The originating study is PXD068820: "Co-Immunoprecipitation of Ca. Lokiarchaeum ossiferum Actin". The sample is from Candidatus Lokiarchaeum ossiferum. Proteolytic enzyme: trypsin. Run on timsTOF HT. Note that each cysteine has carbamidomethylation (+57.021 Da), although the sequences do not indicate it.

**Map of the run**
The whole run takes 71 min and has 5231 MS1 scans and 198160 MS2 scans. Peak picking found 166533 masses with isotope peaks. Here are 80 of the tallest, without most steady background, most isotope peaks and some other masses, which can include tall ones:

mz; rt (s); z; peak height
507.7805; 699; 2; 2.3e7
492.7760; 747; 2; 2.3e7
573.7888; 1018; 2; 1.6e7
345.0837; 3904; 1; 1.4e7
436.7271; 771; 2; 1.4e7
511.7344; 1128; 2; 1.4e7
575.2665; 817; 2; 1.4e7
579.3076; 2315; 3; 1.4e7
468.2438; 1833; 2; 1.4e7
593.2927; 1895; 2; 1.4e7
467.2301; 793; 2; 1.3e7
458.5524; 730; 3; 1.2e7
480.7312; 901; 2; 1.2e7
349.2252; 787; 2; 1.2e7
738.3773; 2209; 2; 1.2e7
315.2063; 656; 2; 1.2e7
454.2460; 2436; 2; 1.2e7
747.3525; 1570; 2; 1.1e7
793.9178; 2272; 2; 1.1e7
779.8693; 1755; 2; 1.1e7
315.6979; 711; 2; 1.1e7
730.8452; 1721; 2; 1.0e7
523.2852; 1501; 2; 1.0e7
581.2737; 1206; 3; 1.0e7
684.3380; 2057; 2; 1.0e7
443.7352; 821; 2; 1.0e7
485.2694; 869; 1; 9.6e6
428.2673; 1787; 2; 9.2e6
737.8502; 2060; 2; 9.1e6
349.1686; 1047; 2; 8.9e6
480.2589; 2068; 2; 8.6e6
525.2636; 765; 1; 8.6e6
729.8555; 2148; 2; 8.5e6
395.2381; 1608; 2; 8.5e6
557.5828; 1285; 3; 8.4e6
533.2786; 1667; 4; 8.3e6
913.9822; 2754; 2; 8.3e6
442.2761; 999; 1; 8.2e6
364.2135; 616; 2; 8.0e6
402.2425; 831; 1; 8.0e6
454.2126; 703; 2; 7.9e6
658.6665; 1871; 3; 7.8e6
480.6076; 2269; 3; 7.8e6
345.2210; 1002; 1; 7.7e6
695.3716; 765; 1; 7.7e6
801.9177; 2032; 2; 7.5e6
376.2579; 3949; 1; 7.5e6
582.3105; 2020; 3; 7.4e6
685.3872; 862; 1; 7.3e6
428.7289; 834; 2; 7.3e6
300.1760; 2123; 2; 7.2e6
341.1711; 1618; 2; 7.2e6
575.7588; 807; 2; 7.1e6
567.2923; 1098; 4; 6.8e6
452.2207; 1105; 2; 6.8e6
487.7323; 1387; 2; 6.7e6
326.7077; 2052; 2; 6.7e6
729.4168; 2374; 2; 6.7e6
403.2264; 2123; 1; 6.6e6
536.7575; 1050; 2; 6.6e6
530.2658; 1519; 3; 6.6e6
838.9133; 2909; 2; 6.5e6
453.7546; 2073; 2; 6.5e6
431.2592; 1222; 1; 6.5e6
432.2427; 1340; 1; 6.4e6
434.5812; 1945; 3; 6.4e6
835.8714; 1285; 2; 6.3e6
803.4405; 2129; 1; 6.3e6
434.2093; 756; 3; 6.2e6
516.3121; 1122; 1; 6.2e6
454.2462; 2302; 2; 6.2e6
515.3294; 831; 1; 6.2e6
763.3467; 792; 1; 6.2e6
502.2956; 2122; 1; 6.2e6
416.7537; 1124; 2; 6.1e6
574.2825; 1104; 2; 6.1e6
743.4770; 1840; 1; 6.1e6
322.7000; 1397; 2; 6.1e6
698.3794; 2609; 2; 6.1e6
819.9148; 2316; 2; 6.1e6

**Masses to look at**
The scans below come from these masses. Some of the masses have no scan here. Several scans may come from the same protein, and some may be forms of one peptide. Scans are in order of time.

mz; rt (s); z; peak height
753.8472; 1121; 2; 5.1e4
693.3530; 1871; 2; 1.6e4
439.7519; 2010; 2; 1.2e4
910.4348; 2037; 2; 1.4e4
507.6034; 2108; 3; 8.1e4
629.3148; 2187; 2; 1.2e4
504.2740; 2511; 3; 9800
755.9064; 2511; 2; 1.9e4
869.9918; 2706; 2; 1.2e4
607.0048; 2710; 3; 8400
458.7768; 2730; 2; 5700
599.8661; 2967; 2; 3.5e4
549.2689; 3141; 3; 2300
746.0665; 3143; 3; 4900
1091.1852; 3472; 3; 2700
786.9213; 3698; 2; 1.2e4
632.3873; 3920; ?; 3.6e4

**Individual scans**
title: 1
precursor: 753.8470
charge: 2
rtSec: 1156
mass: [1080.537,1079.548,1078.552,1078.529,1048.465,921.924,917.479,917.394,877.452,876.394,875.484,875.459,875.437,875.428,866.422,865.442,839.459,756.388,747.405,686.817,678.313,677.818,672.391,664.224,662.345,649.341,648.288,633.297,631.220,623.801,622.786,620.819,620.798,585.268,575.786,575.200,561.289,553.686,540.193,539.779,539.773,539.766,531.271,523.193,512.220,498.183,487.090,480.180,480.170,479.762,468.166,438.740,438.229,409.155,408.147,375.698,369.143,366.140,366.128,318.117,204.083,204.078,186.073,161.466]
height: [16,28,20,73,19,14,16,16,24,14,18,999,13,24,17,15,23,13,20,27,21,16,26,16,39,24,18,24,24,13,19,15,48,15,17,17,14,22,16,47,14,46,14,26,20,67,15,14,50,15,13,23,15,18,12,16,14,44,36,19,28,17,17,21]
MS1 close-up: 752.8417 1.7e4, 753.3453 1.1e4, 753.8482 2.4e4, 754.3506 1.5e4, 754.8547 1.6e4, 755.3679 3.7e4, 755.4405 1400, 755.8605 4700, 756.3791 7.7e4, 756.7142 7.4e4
Rank 1: no reliable match

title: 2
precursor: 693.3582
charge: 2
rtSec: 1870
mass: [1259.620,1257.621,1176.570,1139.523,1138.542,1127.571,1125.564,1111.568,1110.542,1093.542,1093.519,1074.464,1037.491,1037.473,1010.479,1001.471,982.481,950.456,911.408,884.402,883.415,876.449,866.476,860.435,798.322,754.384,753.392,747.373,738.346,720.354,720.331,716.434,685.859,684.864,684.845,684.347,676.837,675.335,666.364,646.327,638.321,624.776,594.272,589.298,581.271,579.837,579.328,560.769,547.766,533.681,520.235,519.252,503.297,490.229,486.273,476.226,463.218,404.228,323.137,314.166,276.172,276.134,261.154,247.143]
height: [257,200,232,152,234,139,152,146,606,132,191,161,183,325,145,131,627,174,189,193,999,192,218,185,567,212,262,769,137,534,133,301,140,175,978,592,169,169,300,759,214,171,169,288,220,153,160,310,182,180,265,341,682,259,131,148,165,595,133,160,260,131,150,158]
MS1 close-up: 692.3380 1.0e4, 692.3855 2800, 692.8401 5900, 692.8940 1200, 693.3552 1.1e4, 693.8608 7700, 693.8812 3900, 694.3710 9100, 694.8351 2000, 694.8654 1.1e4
Rank 1: KFQVYSIGSDNK
Confidence: 99%
Peak assignments:
261.15  y2
276.13  int(FQ)
276.17  b2
404.23  b3
463.22  y4
486.27  b4-NH3
503.30  b4
520.24  y5
666.36  b5
684.35  parent-H2O++
684.85  parent-NH3++
720.35  y7
753.39  b6
866.48  b7
883.42  y8
982.48  y9
1093.52  y10-NH3
1110.54  y10
1125.56  b10
1257.62  y11

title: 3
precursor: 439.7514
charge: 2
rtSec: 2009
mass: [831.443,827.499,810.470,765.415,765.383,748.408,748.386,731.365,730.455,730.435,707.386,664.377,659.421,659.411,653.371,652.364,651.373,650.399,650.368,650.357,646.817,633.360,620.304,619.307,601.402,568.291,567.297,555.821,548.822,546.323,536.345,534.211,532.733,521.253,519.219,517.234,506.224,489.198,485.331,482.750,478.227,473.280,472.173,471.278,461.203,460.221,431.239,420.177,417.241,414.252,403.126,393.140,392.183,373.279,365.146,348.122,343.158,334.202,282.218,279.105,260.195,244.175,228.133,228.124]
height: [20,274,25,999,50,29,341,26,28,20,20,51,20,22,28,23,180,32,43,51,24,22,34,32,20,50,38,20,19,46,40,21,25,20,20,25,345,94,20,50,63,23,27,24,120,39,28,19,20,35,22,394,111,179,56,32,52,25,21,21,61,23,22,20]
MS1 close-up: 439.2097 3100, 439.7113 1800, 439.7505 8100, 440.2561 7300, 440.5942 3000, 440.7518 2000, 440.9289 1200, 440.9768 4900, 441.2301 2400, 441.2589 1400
Rank 1: INDYILK
Confidence: 99%
Peak assignments:
228.13  b2
260.20  y2
343.16  b3
373.28  y3
392.18  int(DYI)
393.14  int(NDY)
431.24  parent-NH3++
478.23  a4
489.20  b4-NH3
506.22  b4
536.35  y4
619.31  b5
633.36  y5-H2O
651.37  y5
748.39  y6-NH3
765.42  y6

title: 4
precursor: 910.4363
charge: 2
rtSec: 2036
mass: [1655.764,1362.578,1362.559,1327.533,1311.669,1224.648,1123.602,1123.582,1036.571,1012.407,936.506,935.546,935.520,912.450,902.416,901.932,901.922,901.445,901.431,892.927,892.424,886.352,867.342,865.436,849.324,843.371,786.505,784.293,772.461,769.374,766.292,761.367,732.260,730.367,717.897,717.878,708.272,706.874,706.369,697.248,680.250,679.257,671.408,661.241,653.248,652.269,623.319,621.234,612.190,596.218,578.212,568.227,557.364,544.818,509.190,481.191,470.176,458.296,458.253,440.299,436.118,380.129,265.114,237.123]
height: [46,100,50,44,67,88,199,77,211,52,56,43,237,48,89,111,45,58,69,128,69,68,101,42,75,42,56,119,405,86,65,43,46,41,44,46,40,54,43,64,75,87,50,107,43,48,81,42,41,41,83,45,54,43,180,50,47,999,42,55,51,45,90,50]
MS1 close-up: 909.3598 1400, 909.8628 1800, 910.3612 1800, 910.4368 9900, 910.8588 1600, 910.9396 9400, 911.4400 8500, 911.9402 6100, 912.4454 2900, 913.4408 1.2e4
Rank 1: TYDESTSTYTNVPITK
Confidence: 99%
Peak assignments:
237.12  a2
265.11  b2
458.30  y4
481.19  a4
509.19  b4
557.36  y5
568.23  a5
578.21  b5-H2O
596.22  b5
671.41  y6
679.26  b6-H2O
766.29  b7-H2O
769.37  y14-H2O++
772.46  y7
784.29  b7
867.34  b8-H2O
901.43  parent-H2O++
901.92  parent-NH3++
901.93  parent-H2O++ M+1
902.42  parent-NH3++ M+1
935.52  y8
1036.57  y9
1123.60  y10
1224.65  y11
1311.67  y12
1362.58  b12
1655.76  b15-H2O

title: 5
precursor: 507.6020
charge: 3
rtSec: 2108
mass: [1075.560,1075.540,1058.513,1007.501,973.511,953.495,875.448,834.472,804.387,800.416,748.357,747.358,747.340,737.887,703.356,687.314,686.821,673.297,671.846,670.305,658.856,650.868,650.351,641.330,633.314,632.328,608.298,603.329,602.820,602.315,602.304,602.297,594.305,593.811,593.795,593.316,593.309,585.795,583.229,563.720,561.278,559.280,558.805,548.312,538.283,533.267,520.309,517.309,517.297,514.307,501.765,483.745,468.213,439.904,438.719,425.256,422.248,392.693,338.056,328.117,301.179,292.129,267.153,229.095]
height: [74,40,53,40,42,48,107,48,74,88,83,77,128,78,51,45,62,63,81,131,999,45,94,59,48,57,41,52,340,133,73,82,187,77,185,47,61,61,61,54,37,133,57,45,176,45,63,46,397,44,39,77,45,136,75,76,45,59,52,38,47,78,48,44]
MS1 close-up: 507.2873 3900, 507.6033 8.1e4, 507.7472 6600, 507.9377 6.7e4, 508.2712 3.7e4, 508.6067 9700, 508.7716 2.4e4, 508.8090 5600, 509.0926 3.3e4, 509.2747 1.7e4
Rank 1: unknown

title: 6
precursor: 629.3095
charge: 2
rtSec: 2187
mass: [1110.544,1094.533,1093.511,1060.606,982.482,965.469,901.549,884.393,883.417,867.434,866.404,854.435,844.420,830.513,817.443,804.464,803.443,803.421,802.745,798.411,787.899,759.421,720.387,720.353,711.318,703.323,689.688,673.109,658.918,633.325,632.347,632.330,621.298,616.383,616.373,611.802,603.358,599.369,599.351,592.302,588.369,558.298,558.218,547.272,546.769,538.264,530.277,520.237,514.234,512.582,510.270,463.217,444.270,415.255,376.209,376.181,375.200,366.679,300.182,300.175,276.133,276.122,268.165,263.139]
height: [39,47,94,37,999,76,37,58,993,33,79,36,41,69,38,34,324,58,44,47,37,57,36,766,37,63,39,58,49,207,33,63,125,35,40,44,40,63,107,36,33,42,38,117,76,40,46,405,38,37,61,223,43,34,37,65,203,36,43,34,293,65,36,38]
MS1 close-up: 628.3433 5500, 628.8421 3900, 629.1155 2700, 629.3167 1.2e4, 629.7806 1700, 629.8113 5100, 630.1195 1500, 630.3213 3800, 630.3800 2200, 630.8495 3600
Compared with scan 2, this peptide measures about 128.10 Da lighter. Shared peaks include that scan's y4, y5, y7, y8, y9 and y10. Moved by the same mass: scan 2's b3 to 276.13 (b2 here), b4 to 375.20 (b3 here), b5 to 538.26 (b4 here).
Rank 1: FQVYSIGSDNK
Confidence: 99%
Peak assignments:
263.14  int(VY)
276.13  b2
375.20  b3
376.18  y3
463.22  y4
510.27  a4
520.24  y5
538.26  b4
546.77  y10-H2O++
547.27  y10-NH3++
633.33  y6
703.32  y7-NH3
720.35  y7
866.40  y8-NH3
883.42  y8
965.47  y9-NH3
982.48  y9
1093.51  b10-H2O
1110.54  y10

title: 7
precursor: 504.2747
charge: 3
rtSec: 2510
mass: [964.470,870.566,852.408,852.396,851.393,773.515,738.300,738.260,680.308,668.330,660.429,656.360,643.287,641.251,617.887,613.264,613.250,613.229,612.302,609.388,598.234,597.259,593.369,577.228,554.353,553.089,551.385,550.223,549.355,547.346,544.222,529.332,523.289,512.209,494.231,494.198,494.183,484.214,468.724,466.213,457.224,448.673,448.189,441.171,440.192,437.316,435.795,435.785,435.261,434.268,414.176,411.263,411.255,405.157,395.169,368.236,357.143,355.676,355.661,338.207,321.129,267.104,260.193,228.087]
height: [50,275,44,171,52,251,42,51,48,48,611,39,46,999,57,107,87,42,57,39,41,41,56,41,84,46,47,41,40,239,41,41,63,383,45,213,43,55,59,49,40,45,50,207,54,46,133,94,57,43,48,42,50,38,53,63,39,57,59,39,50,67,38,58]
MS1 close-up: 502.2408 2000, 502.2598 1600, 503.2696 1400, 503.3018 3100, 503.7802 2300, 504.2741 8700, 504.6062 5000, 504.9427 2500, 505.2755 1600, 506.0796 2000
Rank 1: HESSAEPILLSSIK
Confidence: 99%
Peak assignments:
260.19  y2
267.10  b2
321.13  b6++
434.27  y4
435.79  y8++
441.17  b4
484.21  a5
494.20  b5-H2O
512.21  b5
529.33  y5-H2O
547.35  y5
641.25  b6
660.43  y6
738.30  b7
773.52  y7
851.39  b8
870.57  y8
964.47  b9

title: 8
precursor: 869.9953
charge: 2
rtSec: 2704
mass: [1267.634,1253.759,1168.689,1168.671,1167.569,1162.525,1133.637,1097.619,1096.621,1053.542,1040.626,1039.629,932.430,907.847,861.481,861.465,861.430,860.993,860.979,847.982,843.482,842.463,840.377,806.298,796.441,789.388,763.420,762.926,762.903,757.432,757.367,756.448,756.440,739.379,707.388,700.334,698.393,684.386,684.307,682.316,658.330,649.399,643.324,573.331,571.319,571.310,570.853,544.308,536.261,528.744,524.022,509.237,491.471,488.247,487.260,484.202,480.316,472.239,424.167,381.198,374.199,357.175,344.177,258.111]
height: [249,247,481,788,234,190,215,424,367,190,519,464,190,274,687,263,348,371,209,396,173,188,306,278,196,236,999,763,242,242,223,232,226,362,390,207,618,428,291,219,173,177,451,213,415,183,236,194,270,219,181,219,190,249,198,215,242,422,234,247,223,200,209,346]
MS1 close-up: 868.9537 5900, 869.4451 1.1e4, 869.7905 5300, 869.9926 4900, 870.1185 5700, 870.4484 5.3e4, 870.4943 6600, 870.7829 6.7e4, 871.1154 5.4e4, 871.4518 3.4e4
Rank 1: TIEQVEGILIRNPEK
Confidence: 99%
Peak assignments:
344.18  b3
357.18  int(EQV)
472.24  b4
487.26  y4
571.31  b5
698.39  y12++
756.44  y6
757.37  b7
762.93  y13++
860.98  parent-H2O++
861.48  parent-NH3++
1039.63  y9
1040.63  y9 M+1
1096.62  b10
1097.62  b10 M+1
1168.67  y10

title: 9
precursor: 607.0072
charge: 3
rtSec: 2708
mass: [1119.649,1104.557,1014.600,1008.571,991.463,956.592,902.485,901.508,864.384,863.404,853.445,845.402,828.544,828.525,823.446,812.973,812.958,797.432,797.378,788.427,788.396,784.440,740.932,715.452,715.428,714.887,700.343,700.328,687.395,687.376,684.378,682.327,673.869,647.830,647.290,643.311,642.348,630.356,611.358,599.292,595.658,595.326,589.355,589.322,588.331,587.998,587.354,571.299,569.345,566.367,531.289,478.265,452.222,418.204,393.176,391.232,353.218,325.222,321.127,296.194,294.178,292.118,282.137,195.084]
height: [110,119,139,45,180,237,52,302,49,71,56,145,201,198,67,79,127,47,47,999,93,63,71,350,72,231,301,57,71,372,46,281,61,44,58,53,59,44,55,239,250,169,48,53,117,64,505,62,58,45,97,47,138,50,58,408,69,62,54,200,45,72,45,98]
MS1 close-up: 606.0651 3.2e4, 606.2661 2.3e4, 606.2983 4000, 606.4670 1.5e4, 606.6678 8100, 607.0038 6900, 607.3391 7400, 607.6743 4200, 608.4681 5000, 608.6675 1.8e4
Rank 1: GHGSLFTYQIKPVPFK
Confidence: 99%
Peak assignments:
195.08  b2
294.18  y2
321.13  b4-H2O
325.22  int(KPV)
391.23  y3
393.18  int(TYQ)
452.22  b5
571.30  a6
587.35  y5
588.00  y15+++
588.33  y15+++ M+1
599.29  b6
682.33  b7-H2O
684.38  y11++
700.34  b7
714.89  b13++
715.45  y6
740.93  y12++
784.44  y13++
812.96  y14++
828.53  y7
845.40  b8-H2O
863.40  b8
956.59  y8
991.46  b9
1104.56  b10
1119.65  y9
Apparently also in the isolation window: VTLITGVQLDR/2 at m/z 607.86, with y4 531.29, y5 630.36, y6 687.38, y7 788.43, y8 901.51, y9 1014.60

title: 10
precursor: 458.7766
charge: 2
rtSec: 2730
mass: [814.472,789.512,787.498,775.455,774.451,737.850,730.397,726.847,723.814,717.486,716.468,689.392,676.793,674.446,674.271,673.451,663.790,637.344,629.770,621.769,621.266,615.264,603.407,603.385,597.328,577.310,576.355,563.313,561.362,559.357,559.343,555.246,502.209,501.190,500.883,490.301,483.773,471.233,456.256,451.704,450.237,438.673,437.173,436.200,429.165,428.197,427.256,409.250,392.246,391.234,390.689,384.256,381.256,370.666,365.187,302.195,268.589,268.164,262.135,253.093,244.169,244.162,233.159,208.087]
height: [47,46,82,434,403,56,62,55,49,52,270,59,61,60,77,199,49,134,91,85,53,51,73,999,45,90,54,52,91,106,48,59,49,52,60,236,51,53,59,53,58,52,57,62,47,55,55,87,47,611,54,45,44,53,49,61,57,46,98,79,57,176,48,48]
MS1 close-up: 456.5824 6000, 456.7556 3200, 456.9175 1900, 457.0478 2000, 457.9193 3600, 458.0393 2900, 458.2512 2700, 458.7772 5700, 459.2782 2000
Rank 1: EAILVFPK
Confidence: 99%
Peak assignments:
244.17  y2
302.20  y5++
391.23  y3
409.25  b4-H2O
427.26  b4
490.30  y4
603.39  y5
716.47  y6
787.50  y7

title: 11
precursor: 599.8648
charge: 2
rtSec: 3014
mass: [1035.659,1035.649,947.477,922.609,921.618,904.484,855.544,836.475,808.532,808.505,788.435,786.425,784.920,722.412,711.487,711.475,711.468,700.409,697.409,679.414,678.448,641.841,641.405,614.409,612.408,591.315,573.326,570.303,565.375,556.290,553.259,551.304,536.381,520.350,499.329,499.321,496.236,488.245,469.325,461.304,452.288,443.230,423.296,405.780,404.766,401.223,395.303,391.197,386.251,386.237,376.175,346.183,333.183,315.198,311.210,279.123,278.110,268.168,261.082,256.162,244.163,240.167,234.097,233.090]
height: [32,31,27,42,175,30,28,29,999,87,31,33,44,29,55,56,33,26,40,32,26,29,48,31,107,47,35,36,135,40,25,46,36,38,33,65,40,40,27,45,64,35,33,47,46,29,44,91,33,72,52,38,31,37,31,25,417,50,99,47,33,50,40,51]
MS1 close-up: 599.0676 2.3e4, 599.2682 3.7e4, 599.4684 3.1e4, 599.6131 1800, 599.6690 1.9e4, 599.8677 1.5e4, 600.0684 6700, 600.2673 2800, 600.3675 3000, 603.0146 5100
Rank 1: YNLPVIIAAPK
Confidence: 99%
Peak assignments:
244.16  y2
256.16  int(IAA)
261.08  b2-NH3
278.11  b2
315.20  y3
386.24  y4
391.20  b3
404.77  y8++
423.30  int(LPVI)
461.30  y9++
488.25  b4
499.32  y5
570.30  b5-NH3
612.41  y6
700.41  b6
711.48  y7
808.53  y8
921.62  y9
1035.66  y10

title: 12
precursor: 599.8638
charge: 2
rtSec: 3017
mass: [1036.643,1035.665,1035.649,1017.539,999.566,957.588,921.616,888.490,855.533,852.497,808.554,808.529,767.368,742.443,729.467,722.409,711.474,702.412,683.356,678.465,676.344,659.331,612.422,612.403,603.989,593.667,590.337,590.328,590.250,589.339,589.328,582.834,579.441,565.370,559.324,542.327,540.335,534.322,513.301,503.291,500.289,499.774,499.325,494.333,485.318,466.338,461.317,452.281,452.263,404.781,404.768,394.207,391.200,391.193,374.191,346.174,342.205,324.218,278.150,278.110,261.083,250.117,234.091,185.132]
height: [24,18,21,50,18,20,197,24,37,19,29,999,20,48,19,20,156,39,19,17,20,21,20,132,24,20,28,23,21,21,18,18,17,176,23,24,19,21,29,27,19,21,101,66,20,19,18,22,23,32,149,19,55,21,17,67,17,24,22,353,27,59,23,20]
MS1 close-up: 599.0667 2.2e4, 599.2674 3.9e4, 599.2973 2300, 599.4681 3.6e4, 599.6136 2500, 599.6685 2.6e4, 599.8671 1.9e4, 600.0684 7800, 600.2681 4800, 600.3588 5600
Same precursor as scan 11 and at about the same time. The peaks in common include scan 11's b3, y5, y6, y7, y8, y8++, y9 and y10.
Rank 1: YNLPVIIAAPK
Confidence: 99%
Peak assignments:
250.12  a2
261.08  b2-NH3
278.11  b2
391.20  b3
404.77  y8++
461.32  y9++
494.33  int(PVIIA)
499.33  y5
565.37  int(PVIIAA)
612.40  y6
711.47  y7
808.53  y8
921.62  y9
1035.65  y10
1036.64  y10 M+1

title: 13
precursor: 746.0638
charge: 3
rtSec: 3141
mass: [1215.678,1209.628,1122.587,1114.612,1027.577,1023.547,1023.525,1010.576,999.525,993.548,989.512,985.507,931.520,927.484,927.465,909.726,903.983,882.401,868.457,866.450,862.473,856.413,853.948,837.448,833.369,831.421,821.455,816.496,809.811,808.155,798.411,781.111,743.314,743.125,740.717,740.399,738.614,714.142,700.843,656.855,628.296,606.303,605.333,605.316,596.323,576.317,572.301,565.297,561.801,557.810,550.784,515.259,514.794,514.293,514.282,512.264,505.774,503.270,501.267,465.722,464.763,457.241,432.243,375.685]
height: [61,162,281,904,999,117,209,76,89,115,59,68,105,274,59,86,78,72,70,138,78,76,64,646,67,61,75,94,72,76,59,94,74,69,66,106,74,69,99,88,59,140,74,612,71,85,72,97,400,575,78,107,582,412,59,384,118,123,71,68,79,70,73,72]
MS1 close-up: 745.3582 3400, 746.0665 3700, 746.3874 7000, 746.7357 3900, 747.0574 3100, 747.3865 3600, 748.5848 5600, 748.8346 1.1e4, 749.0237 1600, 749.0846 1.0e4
Rank 1: KPQIDPSAWVSPNATLVGDIK
Confidence: 90%
Peak assignments:
432.24  y4
505.77  y10-NH3++
512.26  b9++
514.28  y5-NH3
514.29  y10++
557.81  y11++
561.80  b10++
565.30  b5-NH3
605.32  b11++
740.40  parent-NH3+++
837.45  b8
1023.53  b9
1027.58  y10
1114.61  y11
1122.59  b10
1209.63  b11

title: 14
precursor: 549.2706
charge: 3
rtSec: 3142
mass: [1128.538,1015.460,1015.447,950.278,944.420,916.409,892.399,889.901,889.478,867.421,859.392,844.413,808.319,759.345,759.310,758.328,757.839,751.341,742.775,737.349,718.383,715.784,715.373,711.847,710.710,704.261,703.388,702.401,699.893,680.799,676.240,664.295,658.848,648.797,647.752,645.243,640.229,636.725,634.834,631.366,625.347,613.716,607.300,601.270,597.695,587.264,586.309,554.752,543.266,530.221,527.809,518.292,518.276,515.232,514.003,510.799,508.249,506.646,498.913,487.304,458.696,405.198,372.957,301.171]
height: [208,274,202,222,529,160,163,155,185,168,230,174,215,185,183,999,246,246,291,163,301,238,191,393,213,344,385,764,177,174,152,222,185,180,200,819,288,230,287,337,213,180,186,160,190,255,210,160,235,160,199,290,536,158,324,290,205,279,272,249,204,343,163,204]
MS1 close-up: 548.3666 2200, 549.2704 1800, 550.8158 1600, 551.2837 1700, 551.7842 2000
Rank 1: EERDDLWAIIEEK
Confidence: 99%
Peak assignments:
405.20  y3
518.28  y4
530.22  b4
543.27  parent-H2O+++
607.30  y10-H2O++
631.37  y5
645.24  b5
702.40  y6
758.33  b6
916.41  a7
944.42  b7
1015.45  b8
1128.54  b9

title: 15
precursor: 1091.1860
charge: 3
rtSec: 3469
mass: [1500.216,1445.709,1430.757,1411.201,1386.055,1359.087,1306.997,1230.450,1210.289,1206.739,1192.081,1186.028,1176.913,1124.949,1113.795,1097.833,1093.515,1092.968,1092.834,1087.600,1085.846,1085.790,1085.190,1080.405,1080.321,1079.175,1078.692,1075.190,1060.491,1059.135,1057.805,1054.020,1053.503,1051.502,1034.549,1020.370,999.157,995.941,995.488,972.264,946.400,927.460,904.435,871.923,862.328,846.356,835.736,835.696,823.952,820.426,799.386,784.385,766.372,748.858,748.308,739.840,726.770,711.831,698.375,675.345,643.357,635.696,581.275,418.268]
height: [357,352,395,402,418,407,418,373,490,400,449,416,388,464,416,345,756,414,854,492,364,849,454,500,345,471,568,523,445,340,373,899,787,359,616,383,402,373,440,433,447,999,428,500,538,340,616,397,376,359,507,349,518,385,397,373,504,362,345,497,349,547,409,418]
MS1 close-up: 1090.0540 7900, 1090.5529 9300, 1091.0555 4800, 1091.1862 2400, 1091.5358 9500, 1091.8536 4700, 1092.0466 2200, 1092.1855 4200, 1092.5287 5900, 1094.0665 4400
Rank 1: NYPFNVHVAGDQPGVFTYVDFEDNQIGTK
Confidence: 60%
Peak assignments:
418.27  y4
711.83  b13-NH3++
739.84  b14-H2O++
748.86  b14++
871.92  b16++
904.44  y8
1051.50  y9
1053.50  b19++
1085.19  parent-H2O+++
1192.08  y22-NH3++

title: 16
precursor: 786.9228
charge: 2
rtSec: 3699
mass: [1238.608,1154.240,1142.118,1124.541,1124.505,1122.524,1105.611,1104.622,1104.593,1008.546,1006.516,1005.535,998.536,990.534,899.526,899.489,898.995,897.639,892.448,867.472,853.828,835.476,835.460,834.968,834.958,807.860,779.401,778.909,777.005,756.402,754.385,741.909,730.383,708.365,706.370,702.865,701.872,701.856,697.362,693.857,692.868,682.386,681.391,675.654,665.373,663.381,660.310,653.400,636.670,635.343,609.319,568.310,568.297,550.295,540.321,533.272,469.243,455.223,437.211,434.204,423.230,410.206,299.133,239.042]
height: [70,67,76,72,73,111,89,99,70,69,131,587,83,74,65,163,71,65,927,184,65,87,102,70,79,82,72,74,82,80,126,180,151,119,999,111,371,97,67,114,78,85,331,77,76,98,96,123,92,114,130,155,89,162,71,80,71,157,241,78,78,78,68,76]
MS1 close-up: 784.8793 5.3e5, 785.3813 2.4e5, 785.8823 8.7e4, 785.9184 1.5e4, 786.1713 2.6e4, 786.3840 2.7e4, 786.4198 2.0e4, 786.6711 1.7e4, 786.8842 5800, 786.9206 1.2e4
Rank 1: IGPNSVIWPGVFMR
Confidence: 99%
Peak assignments:
299.13  int(PNS)
469.24  b5
550.30  b6-H2O
568.31  b6
609.32  y5
653.40  a7
663.38  b7-H2O
681.39  b7
692.87  y12-H2O++
697.36  int(PNSVIW)
701.87  y12++
706.37  y6
730.38  y13++
867.47  b8
892.45  y7
1005.54  y8
1104.59  y9

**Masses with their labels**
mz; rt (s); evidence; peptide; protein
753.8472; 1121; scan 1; unknown; -
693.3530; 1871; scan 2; KFQVYSIGSDNK; CR-type domain-containing protein (A0ABY6HMQ9)
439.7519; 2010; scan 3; INDYILK; Uncharacterized protein (A0ABY6HS53)
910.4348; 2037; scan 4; TYDESTSTYTNVPITK; Uncharacterized protein (A0ABY6HS53)
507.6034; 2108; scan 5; unknown; -
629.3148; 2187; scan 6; FQVYSIGSDNK; CR-type domain-containing protein (A0ABY6HMQ9)
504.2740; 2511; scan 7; HESSAEPILLSSIK; CR-type domain-containing protein (A0ABY6HMQ9)
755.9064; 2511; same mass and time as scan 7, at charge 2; HESSAEPILLSSIK; CR-type domain-containing protein (A0ABY6HMQ9)
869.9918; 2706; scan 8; TIEQVEGILIRNPEK; CR-type domain-containing protein (A0ABY6HMQ9)
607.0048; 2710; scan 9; GHGSLFTYQIKPVPFK; CR-type domain-containing protein (A0ABY6HMQ9)
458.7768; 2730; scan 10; EAILVFPK; Uncharacterized protein (A0ABY6HW53)
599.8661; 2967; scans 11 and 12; YNLPVIIAAPK; Uncharacterized protein (A0ABY6HQ04)
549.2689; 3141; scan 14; EERDDLWAIIEEK; Uncharacterized protein (A0ABY6HW53)
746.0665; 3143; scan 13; KPQIDPSAWVSPNATLVGDIK; Carnitine operon protein CaiE (A0ABY6HVQ0)
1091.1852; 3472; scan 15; NYPFNVHVAGDQPGVFTYVDFEDNQIGTK (uncertain); Uncharacterized protein (A0ABY6HS53), if the peptide is right
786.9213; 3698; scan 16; IGPNSVIWPGVFMR; Carnitine operon protein CaiE (A0ABY6HVQ0)
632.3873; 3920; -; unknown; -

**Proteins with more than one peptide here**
- Scans 2, 6, 7, 8 and 9: 5 peptides of CR-type domain-containing protein (NEF87_000991, A0ABY6HMQ9). These scans cover residues 219-248, 263-277 and 338-349 of its 356 residues.
- Scans 3 and 4: 2 peptides of Uncharacterized protein (NEF87_001679, A0ABY6HS53). These scans cover residues 502-508 and 798-813 of its 1011 residues. Scan 15 may belong here too.
- Scans 10 and 14: 2 peptides of Uncharacterized protein (NEF87_004038, A0ABY6HW53). These scans cover residues 9-16 and 118-130 of its 279 residues.
- Scans 13 and 16: 2 peptides of Carnitine operon protein CaiE (NEF87_002814, A0ABY6HVQ0). These scans cover residues 10-44 of its 195 residues.